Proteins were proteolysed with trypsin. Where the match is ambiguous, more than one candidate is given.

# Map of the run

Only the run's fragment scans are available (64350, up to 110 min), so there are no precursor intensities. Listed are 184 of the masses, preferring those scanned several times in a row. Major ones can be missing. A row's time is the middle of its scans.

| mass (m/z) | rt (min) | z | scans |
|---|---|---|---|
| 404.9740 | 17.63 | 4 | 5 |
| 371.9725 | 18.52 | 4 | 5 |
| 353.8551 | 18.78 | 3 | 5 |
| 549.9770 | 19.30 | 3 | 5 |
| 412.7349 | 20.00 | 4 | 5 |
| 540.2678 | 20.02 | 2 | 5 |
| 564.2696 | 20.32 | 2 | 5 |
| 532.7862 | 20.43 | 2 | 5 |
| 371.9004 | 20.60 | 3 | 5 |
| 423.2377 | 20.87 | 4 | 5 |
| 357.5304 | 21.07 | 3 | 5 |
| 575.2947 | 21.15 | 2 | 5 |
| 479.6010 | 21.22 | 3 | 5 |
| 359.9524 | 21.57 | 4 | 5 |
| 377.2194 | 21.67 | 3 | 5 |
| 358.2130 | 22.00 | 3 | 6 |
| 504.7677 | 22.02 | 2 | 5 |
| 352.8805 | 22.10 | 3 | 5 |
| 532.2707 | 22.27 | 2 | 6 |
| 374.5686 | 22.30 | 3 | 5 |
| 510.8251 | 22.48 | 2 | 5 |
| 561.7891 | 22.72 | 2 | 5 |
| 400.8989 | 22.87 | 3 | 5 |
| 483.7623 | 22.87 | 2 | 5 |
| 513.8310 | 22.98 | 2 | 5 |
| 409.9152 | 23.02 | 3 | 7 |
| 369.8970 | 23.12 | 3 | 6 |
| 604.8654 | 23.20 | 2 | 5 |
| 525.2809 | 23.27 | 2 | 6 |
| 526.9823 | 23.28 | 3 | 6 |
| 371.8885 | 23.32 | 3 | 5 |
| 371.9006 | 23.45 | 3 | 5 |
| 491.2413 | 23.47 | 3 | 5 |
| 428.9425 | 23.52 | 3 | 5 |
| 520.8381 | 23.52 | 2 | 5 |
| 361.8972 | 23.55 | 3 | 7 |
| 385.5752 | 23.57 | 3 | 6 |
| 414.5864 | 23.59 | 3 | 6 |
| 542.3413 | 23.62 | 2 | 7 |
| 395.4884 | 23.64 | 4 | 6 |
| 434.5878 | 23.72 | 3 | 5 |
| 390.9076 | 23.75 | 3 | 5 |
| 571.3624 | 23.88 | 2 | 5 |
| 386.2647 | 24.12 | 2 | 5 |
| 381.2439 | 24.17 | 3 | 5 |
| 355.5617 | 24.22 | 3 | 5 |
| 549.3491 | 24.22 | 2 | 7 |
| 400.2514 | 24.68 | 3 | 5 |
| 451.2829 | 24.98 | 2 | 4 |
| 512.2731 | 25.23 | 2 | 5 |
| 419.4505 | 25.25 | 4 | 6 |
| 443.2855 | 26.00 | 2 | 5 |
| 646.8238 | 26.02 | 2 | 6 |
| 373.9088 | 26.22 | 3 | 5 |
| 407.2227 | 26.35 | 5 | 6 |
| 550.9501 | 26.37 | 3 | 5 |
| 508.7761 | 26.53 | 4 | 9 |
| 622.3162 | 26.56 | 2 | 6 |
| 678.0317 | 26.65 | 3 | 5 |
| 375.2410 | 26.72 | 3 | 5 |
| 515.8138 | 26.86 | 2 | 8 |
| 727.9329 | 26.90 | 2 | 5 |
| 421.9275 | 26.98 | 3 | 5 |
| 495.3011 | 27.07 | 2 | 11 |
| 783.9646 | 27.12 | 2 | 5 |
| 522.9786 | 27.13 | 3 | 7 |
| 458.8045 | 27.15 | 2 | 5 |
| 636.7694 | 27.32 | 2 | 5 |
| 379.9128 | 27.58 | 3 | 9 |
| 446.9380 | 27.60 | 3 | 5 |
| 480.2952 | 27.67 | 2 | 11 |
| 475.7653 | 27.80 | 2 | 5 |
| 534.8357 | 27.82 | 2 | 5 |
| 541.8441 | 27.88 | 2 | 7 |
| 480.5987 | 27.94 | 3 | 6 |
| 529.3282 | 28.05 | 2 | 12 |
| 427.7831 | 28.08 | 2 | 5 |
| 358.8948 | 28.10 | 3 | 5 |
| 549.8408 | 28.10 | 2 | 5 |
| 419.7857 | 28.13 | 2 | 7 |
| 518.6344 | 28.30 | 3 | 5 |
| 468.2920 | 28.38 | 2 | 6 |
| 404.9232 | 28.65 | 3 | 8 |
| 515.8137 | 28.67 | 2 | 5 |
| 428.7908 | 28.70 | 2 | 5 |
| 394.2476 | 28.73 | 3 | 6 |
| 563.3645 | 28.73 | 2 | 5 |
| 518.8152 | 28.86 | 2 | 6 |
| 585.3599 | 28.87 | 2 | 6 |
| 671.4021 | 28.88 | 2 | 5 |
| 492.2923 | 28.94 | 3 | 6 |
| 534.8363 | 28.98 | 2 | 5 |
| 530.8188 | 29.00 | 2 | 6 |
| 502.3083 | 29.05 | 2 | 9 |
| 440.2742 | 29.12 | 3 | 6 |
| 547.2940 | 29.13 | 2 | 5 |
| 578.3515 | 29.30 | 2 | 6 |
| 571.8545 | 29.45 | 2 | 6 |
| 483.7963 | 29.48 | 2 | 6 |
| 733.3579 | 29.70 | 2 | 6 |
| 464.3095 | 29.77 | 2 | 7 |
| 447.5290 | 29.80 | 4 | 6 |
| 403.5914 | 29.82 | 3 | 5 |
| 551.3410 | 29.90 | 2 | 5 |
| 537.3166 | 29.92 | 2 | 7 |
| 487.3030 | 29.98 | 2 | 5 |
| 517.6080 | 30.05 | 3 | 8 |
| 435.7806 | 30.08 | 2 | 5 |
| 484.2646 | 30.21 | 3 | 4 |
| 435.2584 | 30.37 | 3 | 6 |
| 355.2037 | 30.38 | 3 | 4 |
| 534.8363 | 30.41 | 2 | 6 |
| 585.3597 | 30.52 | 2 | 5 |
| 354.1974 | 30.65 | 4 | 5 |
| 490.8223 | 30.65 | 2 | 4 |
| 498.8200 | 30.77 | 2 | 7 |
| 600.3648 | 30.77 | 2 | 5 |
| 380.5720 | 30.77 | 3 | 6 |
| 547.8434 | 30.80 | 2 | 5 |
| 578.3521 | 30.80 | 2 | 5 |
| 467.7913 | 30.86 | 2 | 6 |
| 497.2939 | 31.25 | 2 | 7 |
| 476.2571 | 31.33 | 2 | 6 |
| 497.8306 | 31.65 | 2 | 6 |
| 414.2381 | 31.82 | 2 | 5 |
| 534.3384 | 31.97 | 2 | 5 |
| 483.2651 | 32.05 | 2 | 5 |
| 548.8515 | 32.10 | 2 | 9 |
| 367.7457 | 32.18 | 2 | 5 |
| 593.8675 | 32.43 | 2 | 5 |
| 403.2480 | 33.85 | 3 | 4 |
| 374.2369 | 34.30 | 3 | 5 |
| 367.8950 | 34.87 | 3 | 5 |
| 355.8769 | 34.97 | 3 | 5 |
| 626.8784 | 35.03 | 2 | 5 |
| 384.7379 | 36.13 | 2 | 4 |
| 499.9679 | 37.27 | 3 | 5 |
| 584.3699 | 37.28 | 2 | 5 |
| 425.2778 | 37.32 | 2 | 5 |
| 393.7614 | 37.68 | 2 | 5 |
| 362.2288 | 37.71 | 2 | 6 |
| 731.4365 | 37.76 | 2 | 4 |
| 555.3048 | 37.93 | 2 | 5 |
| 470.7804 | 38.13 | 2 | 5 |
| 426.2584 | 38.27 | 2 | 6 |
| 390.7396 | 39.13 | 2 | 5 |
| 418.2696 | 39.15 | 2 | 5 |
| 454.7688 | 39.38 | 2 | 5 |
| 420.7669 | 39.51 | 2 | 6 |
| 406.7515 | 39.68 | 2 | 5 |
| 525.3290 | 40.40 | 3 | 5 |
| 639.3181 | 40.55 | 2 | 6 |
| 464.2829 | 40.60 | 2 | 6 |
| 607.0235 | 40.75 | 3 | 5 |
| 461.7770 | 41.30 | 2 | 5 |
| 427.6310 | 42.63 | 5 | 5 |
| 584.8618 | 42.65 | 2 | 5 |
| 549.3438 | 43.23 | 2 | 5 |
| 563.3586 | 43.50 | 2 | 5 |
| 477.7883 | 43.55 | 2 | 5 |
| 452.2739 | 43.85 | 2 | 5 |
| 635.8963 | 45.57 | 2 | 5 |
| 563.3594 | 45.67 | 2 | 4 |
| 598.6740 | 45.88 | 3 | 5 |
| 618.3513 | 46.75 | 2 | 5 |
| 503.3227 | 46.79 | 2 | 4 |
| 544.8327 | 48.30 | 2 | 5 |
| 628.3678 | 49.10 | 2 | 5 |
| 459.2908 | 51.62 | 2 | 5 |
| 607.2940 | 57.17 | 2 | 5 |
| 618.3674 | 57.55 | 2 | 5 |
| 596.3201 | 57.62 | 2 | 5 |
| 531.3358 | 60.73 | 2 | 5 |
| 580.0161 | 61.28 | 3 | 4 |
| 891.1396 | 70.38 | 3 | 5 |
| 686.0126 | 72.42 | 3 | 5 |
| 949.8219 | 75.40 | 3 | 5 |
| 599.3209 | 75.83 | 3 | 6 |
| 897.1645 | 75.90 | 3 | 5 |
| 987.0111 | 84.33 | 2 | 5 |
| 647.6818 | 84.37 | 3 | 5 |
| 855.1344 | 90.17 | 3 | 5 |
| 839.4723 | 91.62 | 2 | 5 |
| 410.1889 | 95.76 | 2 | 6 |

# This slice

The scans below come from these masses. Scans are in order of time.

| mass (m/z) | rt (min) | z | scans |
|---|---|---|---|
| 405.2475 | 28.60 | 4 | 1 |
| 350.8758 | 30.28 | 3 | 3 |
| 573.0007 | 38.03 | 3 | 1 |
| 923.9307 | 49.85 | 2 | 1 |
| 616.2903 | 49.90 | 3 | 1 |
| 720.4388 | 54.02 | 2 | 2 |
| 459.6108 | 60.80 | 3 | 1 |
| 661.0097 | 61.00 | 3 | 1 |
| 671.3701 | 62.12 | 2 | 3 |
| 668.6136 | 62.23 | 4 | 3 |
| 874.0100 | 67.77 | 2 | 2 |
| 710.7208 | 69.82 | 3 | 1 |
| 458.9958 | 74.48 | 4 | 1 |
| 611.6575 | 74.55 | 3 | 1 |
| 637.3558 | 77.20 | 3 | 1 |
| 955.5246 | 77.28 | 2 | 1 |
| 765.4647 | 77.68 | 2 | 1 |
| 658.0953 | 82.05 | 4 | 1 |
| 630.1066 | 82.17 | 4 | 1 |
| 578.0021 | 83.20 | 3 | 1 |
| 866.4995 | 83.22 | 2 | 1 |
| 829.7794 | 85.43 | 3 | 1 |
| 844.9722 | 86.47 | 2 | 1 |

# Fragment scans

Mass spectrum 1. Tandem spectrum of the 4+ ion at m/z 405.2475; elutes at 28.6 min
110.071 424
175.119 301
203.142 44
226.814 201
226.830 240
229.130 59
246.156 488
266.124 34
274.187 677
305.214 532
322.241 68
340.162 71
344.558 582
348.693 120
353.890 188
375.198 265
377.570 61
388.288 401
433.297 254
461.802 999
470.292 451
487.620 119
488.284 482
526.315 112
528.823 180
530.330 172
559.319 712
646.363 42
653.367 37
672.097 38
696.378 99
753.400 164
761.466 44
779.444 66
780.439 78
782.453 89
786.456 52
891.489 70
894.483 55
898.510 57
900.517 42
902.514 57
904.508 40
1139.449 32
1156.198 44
Peak labels:
110.071 → immonium H
175.119 → y1
229.130 → y2-17
246.156 → y2
266.124 → internal GHA
305.214 → tag ion
348.693 → y6^2
353.890 → b4^3
375.198 → y3
377.570 → b5^3
461.802 → b3^2
488.284 → y4
530.330 → b4^2
559.319 → y5
696.378 → y6
753.400 → y7
Call: [TMTpro]-QK[TMTpro]GHAIEAR (confidence 99%)

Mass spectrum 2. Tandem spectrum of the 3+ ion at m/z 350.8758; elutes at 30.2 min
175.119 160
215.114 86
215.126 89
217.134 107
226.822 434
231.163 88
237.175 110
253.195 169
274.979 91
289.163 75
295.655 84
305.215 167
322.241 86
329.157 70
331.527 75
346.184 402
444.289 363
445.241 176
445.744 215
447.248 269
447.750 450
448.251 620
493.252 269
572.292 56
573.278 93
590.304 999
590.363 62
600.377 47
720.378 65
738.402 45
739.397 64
Peak labels:
175.119 → y1
215.114 → y2-17
231.163 → b1^2
289.163 → y3
295.655 → y6^2
305.215 → tag ion
329.157 → y4-17
346.184 → y4
493.252 → y5
573.278 → y6-17
590.304 → y6
Call: [TMTpro]-RPFGGGR (confidence 99%)

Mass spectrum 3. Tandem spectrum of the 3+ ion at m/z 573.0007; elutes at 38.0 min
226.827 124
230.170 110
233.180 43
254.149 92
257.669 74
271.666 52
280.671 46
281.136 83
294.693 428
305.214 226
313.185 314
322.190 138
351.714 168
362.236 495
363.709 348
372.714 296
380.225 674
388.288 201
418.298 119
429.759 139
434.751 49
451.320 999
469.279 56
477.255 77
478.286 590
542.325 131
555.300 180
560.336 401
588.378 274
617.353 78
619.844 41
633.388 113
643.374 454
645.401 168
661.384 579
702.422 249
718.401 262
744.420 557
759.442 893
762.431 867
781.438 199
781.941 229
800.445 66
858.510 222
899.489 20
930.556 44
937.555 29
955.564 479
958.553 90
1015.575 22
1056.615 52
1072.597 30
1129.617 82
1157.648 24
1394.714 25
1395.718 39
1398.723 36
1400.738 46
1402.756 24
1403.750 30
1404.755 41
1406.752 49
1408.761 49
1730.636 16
Peak labels:
254.149 → internal PVG
294.693 → y2^2
305.214 → tag ion
351.714 → y4^2
362.236 → b1
380.225 → y5^2
429.759 → y6^2
451.320 → y1
478.286 → y7^2
542.325 → b3-18
560.336 → b3
588.378 → y2
633.388 → a4
643.374 → b4-18
645.401 → y3
661.384 → b4
702.422 → y4
744.420 → b5-18
759.442 → y5
762.431 → b5
858.510 → y6
930.556 → a7
955.564 → y7
958.553 → b7
1015.575 → b8
1056.615 → y8
1072.597 → b9
1129.617 → b10
Call: [TMTpro]-GPTTTPVGGGHK[TMTpro] (confidence 99%)

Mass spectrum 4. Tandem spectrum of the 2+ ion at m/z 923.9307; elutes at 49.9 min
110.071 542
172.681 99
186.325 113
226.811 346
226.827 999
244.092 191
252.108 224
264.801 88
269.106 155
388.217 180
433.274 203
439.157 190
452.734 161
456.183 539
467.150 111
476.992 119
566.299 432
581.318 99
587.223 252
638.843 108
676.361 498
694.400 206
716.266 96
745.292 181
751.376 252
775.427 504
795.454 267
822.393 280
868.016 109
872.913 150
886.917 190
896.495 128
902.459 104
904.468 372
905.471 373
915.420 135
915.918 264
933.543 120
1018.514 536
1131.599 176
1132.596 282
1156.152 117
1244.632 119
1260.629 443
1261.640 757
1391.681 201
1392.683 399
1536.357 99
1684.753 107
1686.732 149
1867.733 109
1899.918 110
Peak labels:
110.071 → immonium H
433.274 → b1
439.157 → y4-17
456.183 → y4
587.223 → y5
676.361 → b3
716.266 → y6
775.427 → b4
904.468 → b5
905.471 → b5 iso1
915.420 → prec-17^2
915.918 → prec-17^2 iso1
1018.514 → b6
1131.599 → b7
1260.629 → b8
1391.681 → b9
Call: [TMTpro]-QNEVENLEMHNEG (confidence 99%)

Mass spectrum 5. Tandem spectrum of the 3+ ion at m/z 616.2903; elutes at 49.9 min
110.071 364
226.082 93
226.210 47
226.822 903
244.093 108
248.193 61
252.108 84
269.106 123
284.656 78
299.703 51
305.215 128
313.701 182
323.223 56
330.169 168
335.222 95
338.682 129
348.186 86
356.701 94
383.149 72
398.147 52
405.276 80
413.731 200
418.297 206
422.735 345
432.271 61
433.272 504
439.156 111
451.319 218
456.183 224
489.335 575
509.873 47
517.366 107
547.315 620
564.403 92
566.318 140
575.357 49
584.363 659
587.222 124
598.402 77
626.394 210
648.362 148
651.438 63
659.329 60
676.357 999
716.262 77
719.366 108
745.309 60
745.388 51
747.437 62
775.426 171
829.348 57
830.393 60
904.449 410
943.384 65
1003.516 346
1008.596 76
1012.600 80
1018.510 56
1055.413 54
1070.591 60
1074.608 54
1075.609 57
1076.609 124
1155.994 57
The same neutral mass as scan 4, in a different charge state and at about the same time. Recurring here: scan 4's b1, b3, b4, b6, y4, y5 and y6.
Peak labels:
110.071 → immonium H
305.215 → tag ion
383.149 → internal MHN
398.147 → internal EMH
405.276 → a1
433.272 → b1
439.156 → y4-17
456.183 → y4
547.315 → b2
587.222 → y5
648.362 → a3
659.329 → b3-17
676.357 → b3
716.262 → y6
775.426 → b4
829.348 → y7
943.384 → y8
1018.510 → b6
1055.413 → y9-17
Call: [TMTpro]-QNEVENLEMHNEG (confidence 99%)

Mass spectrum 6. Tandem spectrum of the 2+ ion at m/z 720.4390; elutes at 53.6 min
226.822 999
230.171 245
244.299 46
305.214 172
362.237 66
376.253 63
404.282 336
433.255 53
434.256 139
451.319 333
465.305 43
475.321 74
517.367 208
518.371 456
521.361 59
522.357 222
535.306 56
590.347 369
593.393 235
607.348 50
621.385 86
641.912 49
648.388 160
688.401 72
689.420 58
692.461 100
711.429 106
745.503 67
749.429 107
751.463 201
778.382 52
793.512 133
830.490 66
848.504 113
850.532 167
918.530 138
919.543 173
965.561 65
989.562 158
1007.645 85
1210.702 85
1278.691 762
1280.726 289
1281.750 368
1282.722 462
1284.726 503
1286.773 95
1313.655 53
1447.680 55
Peak labels:
305.214 → tag ion
362.237 → b1
451.319 → y1
475.321 → b2
522.357 → y2
590.347 → b3
593.393 → y3
689.420 → b4
711.429 → prec-18^2
751.463 → y5
850.532 → y6
918.530 → b7
965.561 → y7
989.562 → b8
Call: [TMTpro]-GLDVGTAAK[TMTpro] (confidence 99%)
Looks chimeric with: [TMTpro]-ETITVAAK[TMTpro]/2 at m/z 720.95, with b2 535.306, b3 648.388, y4 692.461, y5 793.512, b5 848.504, b6 919.543, y7 1007.645

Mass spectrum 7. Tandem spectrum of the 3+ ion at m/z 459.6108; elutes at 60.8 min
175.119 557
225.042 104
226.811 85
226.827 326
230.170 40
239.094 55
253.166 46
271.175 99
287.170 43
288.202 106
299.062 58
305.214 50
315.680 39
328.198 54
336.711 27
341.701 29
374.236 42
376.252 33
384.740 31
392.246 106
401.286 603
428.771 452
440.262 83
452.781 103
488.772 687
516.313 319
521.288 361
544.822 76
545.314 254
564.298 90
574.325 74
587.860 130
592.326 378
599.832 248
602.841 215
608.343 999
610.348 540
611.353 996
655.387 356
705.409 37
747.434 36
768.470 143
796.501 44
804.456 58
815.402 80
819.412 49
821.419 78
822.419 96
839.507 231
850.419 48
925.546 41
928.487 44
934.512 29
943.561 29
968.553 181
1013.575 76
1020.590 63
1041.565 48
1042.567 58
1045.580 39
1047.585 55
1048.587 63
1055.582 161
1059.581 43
Peak labels:
175.119 → y1
271.175 → y2-17
288.202 → y2
305.214 → tag ion
328.198 → y5-17^2
336.711 → y5^2
384.740 → y6-17^2
392.246 → b1
401.286 → y3
428.771 → y7^2
488.772 → b6^2
516.313 → y4
521.288 → b2
545.314 → b7^2
592.326 → b3
655.387 → y5-17
705.409 → b4
768.470 → y6-17
839.507 → y7-17
968.553 → y8-17
Call: [TMTpro]-SEAIRDILR (confidence 99%)

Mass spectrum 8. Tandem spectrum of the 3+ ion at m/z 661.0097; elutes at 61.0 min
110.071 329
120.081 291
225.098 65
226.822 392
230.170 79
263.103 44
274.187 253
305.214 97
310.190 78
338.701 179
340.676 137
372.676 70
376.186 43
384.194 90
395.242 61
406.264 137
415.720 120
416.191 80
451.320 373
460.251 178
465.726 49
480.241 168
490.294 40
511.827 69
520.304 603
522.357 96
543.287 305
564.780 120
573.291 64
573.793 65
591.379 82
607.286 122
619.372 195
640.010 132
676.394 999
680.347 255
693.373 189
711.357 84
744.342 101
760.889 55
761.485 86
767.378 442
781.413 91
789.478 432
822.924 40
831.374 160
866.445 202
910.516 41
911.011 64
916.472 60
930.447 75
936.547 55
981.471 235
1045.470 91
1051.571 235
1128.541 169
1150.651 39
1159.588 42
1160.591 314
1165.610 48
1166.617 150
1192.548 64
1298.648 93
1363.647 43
Peak labels:
110.071 → immonium H
120.081 → immonium F
225.098 → internal SH
263.103 → internal FD
274.187 → y2
305.214 → tag ion
340.676 → y6-64^2
372.676 → y6^2
376.186 → internal LFD
384.194 → y7-64^2
406.264 → b1
416.191 → y7^2
460.251 → y4
465.726 → y8^2
520.304 → b2
543.287 → y5-64
591.379 → a3
607.286 → y5
619.372 → b3
676.394 → b4
680.347 → y6-64
744.342 → y6
761.485 → a5
767.378 → y7-64
789.478 → b5
831.374 → y7
866.445 → y8-64
930.447 → y8
936.547 → b6
981.471 → y9-64
1045.470 → y9
1051.571 → b7
1128.541 → y10-64
1150.651 → b8
1192.548 → y10
1298.648 → y12-64
Call: [TMTpro]-TNVGLFDVSHM[Oxidation]GEVR (confidence 99%)

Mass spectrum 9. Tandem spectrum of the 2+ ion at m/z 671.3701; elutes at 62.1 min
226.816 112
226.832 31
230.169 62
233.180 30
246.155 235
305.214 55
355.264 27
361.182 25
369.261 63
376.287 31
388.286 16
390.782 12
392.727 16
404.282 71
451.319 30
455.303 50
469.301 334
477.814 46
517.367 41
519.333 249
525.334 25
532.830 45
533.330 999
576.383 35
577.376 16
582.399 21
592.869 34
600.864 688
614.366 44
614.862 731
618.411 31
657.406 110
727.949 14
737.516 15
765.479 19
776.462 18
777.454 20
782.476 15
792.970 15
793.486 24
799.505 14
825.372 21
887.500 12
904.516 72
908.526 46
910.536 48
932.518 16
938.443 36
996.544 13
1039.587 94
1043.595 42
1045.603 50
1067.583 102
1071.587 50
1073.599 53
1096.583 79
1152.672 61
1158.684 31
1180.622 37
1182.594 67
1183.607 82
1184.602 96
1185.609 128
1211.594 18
Peak labels:
246.155 → y2
305.214 → tag ion
361.182 → y3
376.287 → a1
404.282 → b1
517.367 → b2
618.411 → b3
765.479 → b4
825.372 → y7
1096.583 → b7
Call: [TMTpro]-VITFSEDAR (confidence 45%); [TMTpro]-VLTFSEDAR (confidence 45%)

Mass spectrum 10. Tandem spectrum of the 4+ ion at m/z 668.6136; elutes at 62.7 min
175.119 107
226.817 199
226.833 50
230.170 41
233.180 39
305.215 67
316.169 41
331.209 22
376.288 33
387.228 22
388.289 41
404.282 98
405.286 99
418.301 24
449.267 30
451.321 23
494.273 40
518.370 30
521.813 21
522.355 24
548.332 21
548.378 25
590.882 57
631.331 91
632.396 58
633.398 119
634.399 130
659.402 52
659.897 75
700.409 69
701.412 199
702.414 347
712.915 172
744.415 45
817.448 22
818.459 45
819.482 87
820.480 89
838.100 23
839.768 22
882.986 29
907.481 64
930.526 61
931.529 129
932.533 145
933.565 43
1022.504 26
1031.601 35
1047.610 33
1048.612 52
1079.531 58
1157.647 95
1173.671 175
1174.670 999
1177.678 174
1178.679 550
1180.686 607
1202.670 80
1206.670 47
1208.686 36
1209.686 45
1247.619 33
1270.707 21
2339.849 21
Peak labels:
175.119 → y1
305.215 → tag ion
316.169 → y5^2
331.209 → y3
449.267 → b2
494.273 → y4
548.332 → b3
590.882 → b6^2
631.331 → y5
712.915 → b8^2
744.415 → y6
882.986 → b12^2
907.481 → y7
1022.504 → y8
1079.531 → y9
1247.619 → y11
Call: [TMTpro]-GSVSLK[TMTpro]EDPAGN[Deamidated]YIHYGVR (confidence 90%)

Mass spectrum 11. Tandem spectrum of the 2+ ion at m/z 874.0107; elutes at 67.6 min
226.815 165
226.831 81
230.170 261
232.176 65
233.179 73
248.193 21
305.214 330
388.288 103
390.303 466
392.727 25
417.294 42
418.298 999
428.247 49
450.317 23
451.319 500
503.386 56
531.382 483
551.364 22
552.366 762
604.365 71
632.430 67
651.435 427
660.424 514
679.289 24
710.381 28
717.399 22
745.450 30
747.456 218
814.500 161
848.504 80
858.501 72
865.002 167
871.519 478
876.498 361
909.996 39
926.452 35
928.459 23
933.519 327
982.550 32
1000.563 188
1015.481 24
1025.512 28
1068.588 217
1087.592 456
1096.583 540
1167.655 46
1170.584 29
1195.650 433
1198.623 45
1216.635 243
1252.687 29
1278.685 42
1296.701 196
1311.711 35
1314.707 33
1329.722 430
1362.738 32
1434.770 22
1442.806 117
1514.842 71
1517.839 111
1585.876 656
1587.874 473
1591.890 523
Peak labels:
305.214 → tag ion
390.303 → a1
418.298 → b1
451.319 → y1
503.386 → a2
531.382 → b2
552.366 → y2
632.430 → a3
651.435 → y3
660.424 → b3
747.456 → b4
814.500 → y4
848.504 → a5
865.002 → prec-18^2
871.519 → y5
876.498 → b5
933.519 → b6
982.550 → y6-18
1000.563 → y6
1068.588 → a7
1087.592 → y7
1096.583 → b7
1167.655 → a8
1195.650 → b8
1198.623 → y8-18
1216.635 → y8
1278.685 → b9-18
1296.701 → b9
1311.711 → y9-18
1329.722 → y9
Call: [TMTpro]-ILESEGYVTK[TMTpro] (confidence 99%)

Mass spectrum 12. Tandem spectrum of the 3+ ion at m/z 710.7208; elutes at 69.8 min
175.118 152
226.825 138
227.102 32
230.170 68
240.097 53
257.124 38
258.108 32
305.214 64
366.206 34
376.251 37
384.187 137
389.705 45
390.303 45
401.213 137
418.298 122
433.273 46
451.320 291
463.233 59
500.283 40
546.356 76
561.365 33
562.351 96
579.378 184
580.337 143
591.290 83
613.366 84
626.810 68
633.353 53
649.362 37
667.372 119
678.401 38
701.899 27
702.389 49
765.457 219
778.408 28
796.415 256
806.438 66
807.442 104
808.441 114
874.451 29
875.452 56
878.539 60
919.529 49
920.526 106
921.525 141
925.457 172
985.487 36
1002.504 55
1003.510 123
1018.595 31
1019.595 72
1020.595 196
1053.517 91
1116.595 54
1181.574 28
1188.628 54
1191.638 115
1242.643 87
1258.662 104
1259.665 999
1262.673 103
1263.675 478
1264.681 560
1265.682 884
Peak labels:
305.214 → tag ion
376.251 → b1
433.273 → b2
451.320 → y1
561.365 → y2-18
562.351 → y2-17
579.378 → y2
580.337 → b3
649.362 → b4-18
667.372 → b4
765.457 → y3
778.408 → b5-18
796.415 → b5
878.539 → y4
925.457 → b6
1053.517 → b7
1181.574 → b8
Call: [TMTpro]-AGFSEEQQAIWQK[TMTpro] (confidence 99%)
Looks chimeric with: [TMTpro]-LQMELVPER/2 at m/z 709.90, with y1 175.118, y3 401.213, y4 500.283, b2 546.356, y5 613.366, b4 806.438, b5 919.529, b6 1018.595

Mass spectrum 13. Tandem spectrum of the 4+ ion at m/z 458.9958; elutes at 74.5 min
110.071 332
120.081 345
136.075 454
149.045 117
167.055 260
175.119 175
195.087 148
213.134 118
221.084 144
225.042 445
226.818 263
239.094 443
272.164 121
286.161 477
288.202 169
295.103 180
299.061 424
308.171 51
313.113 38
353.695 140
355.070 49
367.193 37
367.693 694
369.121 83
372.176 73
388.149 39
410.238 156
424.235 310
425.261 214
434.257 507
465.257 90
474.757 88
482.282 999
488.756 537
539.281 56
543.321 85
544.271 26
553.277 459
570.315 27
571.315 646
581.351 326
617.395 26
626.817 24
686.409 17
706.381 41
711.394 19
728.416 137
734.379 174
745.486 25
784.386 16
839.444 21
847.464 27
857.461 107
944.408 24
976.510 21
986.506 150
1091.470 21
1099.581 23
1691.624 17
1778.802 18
Peak labels:
110.071 → immonium H
120.081 → immonium F
136.075 → immonium Y
175.119 → y1
195.087 → internal GH
213.134 → y3^2
286.161 → b2^2
288.202 → y2
308.171 → internal GHL
367.693 → b3^2
372.176 → internal IEE
424.235 → b4^2
425.261 → y3
434.257 → b1
465.257 → y4-17
482.282 → y4
488.756 → b5^2
543.321 → a2
544.271 → b6-18^2
553.277 → b6^2
571.315 → b2
581.351 → y5
626.817 → b7^2
706.381 → a3
711.394 → y6-17
728.416 → y6
734.379 → b3
839.444 → y7-18
847.464 → b4
857.461 → y7
976.510 → b5
986.506 → y8
1099.581 → y9
Call: [TMTpro]-EHYIEEFVGHLR (confidence 99%)

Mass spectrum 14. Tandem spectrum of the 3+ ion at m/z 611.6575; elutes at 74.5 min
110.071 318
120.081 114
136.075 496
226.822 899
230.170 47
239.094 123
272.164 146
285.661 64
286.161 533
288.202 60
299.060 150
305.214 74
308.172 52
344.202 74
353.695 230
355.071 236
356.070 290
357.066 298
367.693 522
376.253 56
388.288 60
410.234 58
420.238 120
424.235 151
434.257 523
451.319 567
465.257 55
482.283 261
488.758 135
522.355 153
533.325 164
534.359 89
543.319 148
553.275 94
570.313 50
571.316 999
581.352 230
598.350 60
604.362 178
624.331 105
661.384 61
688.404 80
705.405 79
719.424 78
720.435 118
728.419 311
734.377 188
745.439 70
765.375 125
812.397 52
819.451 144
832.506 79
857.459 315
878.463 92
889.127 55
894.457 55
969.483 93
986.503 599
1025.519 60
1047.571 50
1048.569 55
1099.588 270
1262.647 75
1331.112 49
Same neutral mass as scan 13, at another charge and at about the same time. Recurring here: that scan's b6^2, y2, y4, y5, y6, y7, y8 and y9.
Peak labels:
110.071 → immonium H
120.081 → immonium F
136.075 → immonium Y
286.161 → b2^2
288.202 → y2
305.214 → tag ion
308.172 → internal GHL
367.693 → b3^2
424.235 → b4^2
434.257 → b1
465.257 → y4-17
482.283 → y4
488.758 → b5^2
543.319 → a2
553.275 → b6^2
571.316 → b2
581.352 → y5
728.419 → y6
734.377 → b3
857.459 → y7
969.483 → y8-17
986.503 → y8
1099.588 → y9
1262.647 → y10
Call: [TMTpro]-EHYIEEFVGHLR (confidence 99%)

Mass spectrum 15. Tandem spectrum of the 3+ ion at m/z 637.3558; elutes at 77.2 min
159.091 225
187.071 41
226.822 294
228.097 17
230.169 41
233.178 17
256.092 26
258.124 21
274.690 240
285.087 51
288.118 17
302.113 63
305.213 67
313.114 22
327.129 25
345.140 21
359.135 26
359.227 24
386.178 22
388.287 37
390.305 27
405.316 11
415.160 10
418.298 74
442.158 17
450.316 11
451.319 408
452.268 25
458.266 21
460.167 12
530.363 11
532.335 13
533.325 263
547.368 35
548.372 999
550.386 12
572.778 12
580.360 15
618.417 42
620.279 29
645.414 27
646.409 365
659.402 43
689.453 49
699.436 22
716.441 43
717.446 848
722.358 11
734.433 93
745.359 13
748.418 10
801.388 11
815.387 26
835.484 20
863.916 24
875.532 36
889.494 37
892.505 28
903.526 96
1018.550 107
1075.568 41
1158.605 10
Peak labels:
159.091 → immonium W
187.071 → internal GE
258.124 → internal AW
274.690 → y2^2
288.118 → internal TGE
302.113 → internal WD
305.213 → tag ion
345.140 → internal GTGE
359.135 → internal WDG
390.305 → a1
418.298 → b1
451.319 → y1
530.363 → y2-18
533.325 → b2
548.372 → y2
618.417 → a3
646.409 → b3
659.402 → y3-18
689.453 → a4
699.436 → b4-18
717.446 → b4
734.433 → y4
835.484 → y5
875.532 → a5
892.505 → y6
903.526 → b5
1018.550 → b6
1075.568 → b7
1158.605 → b8-18
Call: [TMTpro]-LDLAWDGTGEPK[TMTpro] (confidence 99%)

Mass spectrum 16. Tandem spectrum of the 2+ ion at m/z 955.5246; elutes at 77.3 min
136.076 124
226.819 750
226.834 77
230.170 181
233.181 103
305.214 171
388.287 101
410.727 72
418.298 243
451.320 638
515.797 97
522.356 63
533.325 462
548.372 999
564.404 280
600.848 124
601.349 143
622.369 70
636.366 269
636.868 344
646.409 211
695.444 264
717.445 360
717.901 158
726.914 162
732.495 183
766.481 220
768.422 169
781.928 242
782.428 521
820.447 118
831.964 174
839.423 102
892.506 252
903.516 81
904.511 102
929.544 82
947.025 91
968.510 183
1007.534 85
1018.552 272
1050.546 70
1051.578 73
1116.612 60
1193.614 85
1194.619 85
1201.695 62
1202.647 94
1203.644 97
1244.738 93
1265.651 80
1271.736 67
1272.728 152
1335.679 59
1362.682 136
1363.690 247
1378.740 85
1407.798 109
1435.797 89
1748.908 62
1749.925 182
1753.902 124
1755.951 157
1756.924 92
Same neutral mass as scan 15, in a different charge state and at about the same time. Shared peaks include scan 15's b1, b2, b3, b4, b6, y1, y2 and y6.
Peak labels:
305.214 → tag ion
418.298 → b1
451.320 → y1
533.325 → b2
548.372 → y2
646.409 → b3
717.445 → b4
892.506 → y6
1007.534 → y7
1018.552 → b6
1193.614 → y8
1194.619 → y8 iso1
1362.682 → b10
Call: [TMTpro]-LDLAWDGTGEPK[TMTpro] (confidence 99%)
Looks chimeric with: [TMTpro]-ERTELPIGAYQVSGEYAMIK[TMTpro]/3 at m/z 955.19, with y2 564.404, y3 695.444, y4 766.481, b4 820.447, y5 929.544, y8 1202.647

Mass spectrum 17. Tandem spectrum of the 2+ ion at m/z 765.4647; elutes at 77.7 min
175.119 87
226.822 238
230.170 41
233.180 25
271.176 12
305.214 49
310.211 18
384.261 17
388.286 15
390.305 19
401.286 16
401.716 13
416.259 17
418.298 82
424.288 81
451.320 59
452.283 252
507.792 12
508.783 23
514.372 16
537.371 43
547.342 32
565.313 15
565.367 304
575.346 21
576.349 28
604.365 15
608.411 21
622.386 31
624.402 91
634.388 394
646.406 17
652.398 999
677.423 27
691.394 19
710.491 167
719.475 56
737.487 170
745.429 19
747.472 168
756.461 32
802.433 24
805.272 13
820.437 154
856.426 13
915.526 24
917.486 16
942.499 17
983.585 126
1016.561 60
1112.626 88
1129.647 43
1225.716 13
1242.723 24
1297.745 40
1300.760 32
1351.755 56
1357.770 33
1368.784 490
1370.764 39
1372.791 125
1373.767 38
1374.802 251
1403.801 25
Peak labels:
175.119 → y1
271.176 → y2-17
305.214 → tag ion
384.261 → y3-17
390.305 → a1
401.286 → y3
418.298 → b1
514.372 → y4
547.342 → b2
604.365 → b3
691.394 → b4
710.491 → y6
756.461 → prec-18^2
820.437 → b5
917.486 → b6
983.585 → y9
1016.561 → b7
1112.626 → y10
1129.647 → b8
1242.723 → b9
Call: [TMTpro]-LEGSEPVILLR (confidence 99%)

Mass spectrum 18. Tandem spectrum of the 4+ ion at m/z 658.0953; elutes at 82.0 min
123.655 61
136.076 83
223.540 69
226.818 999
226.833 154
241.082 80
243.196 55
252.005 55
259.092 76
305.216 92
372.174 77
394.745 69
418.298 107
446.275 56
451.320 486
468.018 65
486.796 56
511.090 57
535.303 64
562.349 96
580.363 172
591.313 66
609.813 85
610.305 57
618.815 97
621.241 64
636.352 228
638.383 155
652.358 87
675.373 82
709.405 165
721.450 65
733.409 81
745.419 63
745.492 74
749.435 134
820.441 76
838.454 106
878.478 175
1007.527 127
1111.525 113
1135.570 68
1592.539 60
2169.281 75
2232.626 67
Peak labels:
305.216 → tag ion
372.174 → internal LEE
451.320 → y1
535.303 → b2
562.349 → y2-18
580.363 → y2
636.352 → b3
709.405 → y3
749.435 → b4
820.441 → y4-18
838.454 → y4
878.478 → b5
1007.527 → b6
1135.570 → b7
Call: [TMTpro]-TETLEEQTLEEAIEEEK[TMTpro] (confidence 99%)

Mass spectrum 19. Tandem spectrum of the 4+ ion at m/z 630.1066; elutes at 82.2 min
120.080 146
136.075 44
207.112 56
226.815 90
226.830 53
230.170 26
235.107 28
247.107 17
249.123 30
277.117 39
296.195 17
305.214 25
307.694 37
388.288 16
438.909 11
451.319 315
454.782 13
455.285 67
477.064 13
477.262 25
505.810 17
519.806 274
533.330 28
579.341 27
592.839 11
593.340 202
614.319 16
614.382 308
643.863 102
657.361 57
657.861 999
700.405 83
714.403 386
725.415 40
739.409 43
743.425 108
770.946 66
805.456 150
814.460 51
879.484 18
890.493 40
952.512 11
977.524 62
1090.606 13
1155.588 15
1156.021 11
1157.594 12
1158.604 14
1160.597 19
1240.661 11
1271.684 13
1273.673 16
Peak labels:
120.080 → immonium F
136.075 → immonium Y
207.112 → internal SF-28
235.107 → internal SF
249.123 → internal EF-28
277.117 → internal EF
305.214 → tag ion
307.694 → y2^2
451.319 → y1
455.285 → b3^2
477.262 → b2
519.806 → b4^2
593.340 → b5^2
614.382 → y2
657.861 → b6^2
714.403 → b7^2
725.415 → y3-18
743.425 → y3
770.946 → b8^2
805.456 → b9-18^2
814.460 → b9^2
879.484 → b10-17^2
890.493 → y4
952.512 → b11^2
977.524 → y5
1090.606 → y6
Call: [TMTpro]-GDK[TMTpro]EFEIISFEYK[TMTpro] (confidence 99%)

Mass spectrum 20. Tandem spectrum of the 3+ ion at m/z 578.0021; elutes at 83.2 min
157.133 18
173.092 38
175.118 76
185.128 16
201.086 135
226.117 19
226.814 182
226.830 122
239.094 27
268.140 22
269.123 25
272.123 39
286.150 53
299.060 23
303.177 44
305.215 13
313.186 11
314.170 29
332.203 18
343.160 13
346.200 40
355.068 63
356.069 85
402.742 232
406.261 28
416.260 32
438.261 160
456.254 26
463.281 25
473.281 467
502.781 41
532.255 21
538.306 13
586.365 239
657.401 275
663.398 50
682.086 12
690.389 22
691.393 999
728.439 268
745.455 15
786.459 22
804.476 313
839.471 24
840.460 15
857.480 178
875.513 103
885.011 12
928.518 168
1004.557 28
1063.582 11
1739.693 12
Peak labels:
157.133 → internal LA-28
173.092 → internal AE-28
175.118 → y1
185.128 → internal LA
201.086 → internal AE
272.123 → internal AEA
286.150 → y2-17
303.177 → y2
305.215 → tag ion
313.186 → internal AALG
314.170 → internal LAE
343.160 → internal AEAA
406.261 → b1
416.260 → y3
456.254 → y4-17
463.281 → b2
473.281 → y4
586.365 → y5
657.401 → y6
663.398 → a4
691.393 → b4
728.439 → y7
786.459 → b5-18
804.476 → b5
839.471 → y8-18
840.460 → y8-17
857.480 → y8
875.513 → b6
928.518 → y9
1004.557 → b7
Call: [TMTpro]-TGDILAEAALGLQR (confidence 99%)

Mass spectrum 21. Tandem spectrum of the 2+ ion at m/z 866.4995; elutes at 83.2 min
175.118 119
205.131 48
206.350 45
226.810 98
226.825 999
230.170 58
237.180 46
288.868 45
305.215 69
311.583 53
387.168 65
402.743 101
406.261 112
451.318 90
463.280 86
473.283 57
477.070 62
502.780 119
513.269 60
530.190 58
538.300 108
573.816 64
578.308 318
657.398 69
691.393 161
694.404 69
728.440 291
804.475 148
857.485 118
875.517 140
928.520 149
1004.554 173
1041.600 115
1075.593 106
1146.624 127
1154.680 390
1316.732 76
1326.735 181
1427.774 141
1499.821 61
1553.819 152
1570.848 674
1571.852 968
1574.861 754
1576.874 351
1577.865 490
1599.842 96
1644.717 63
The same neutral mass as scan 20, in a different charge state and at about the same time. Recurring here: scan 20's b6, b7, y1, y4, y6, y7, y8 and y9.
Peak labels:
175.118 → y1
305.215 → tag ion
406.261 → b1
463.280 → b2
473.283 → y4
578.308 → b3
657.398 → y6
691.393 → b4
728.440 → y7
804.475 → b5
857.485 → y8
875.517 → b6
928.520 → y9
1004.554 → b7
1041.600 → y10
1075.593 → b8
1146.624 → b9
1154.680 → y11
1316.732 → b11
1326.735 → y13
Call: [TMTpro]-TGDILAEAALGLQR (confidence 99%)

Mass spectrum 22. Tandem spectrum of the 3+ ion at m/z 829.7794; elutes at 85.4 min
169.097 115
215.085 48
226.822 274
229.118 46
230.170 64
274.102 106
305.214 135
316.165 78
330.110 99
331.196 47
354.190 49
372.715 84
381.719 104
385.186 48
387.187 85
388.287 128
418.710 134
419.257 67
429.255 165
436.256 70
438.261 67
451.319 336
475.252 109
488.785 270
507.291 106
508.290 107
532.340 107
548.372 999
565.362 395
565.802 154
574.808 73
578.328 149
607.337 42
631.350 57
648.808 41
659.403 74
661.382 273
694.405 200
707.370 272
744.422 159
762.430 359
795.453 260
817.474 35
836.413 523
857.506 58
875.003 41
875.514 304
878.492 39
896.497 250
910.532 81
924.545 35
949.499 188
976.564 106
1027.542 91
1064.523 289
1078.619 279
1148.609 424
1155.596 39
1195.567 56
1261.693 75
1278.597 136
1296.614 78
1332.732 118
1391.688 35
Peak labels:
274.102 → internal TGD
305.214 → tag ion
387.187 → internal LTGD
419.257 → b1
451.319 → y1
532.340 → b2
565.362 → y2
661.382 → b3
694.405 → y3
744.422 → b4-18
762.430 → b4
795.453 → y4
857.506 → b5-18
875.514 → b5
878.492 → y5-18
896.497 → y5
976.564 → b6
1027.542 → y6
1148.609 → b8
1155.596 → y7
1261.693 → b9
1332.732 → b10
Call: [TMTpro]-NIETLTGDLAQMTTENK[TMTpro] (confidence 99%)

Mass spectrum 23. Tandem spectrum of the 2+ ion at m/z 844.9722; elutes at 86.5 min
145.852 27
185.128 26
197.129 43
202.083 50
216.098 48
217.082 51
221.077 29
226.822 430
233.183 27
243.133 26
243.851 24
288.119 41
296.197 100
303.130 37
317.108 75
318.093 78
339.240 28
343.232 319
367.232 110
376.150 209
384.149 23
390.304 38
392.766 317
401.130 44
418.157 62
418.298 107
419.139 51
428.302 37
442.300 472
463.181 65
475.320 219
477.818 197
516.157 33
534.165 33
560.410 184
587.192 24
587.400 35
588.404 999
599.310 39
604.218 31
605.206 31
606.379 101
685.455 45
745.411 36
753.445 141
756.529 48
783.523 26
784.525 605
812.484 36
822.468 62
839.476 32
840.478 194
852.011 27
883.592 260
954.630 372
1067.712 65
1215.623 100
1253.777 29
Peak labels:
185.128 → internal AI
197.129 → internal PV
202.083 → internal NS
216.098 → internal TN
217.082 → internal DT
221.077 → y2
288.119 → internal ADT
296.197 → internal PVV
303.130 → internal TNS
317.108 → y3-18
318.093 → y3-17
367.232 → internal GIPV
390.304 → a1
418.157 → y4-18
418.298 → b1
419.139 → y4-17
475.320 → b2
534.165 → y5-17
560.410 → a3
588.404 → b3
604.218 → y6-18
605.206 → y6-17
685.455 → b4
756.529 → a5
784.525 → b5
883.592 → b6
954.630 → b7
1067.712 → b8
1253.777 → b10
Call: [TMTpro]-LGIPVVAIADTNSD (confidence 99%)

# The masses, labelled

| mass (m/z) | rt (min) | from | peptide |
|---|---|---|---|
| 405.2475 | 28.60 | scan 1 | [TMTpro]-QK[TMTpro]GHAIEAR |
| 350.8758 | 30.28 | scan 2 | [TMTpro]-RPFGGGR |
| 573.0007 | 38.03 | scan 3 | [TMTpro]-GPTTTPVGGGHK[TMTpro] |
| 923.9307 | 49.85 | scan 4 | [TMTpro]-QNEVENLEMHNEG |
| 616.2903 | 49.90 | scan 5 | [TMTpro]-QNEVENLEMHNEG |
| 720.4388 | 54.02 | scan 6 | [TMTpro]-GLDVGTAAK[TMTpro] |
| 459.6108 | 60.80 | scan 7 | [TMTpro]-SEAIRDILR |
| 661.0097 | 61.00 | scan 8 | [TMTpro]-TNVGLFDVSHM[Oxidation]GEVR |
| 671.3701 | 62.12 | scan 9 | [TMTpro]-VITFSEDAR (I or L uncertain) |
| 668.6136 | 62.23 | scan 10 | [TMTpro]-GSVSLK[TMTpro]EDPAGN[Deamidated]YIHYGVR |
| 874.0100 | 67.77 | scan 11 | [TMTpro]-ILESEGYVTK[TMTpro] |
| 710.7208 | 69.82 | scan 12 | [TMTpro]-AGFSEEQQAIWQK[TMTpro] |
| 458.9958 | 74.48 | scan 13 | [TMTpro]-EHYIEEFVGHLR |
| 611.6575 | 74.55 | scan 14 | [TMTpro]-EHYIEEFVGHLR |
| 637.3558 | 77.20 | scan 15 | [TMTpro]-LDLAWDGTGEPK[TMTpro] |
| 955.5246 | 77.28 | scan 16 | [TMTpro]-LDLAWDGTGEPK[TMTpro] |
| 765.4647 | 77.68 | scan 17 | [TMTpro]-LEGSEPVILLR |
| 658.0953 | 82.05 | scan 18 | [TMTpro]-TETLEEQTLEEAIEEEK[TMTpro] |
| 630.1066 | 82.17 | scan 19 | [TMTpro]-GDK[TMTpro]EFEIISFEYK[TMTpro] |
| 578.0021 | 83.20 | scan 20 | [TMTpro]-TGDILAEAALGLQR |
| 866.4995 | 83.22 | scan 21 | [TMTpro]-TGDILAEAALGLQR |
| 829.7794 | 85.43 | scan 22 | [TMTpro]-NIETLTGDLAQMTTENK[TMTpro] |
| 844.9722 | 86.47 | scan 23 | [TMTpro]-LGIPVVAIADTNSD |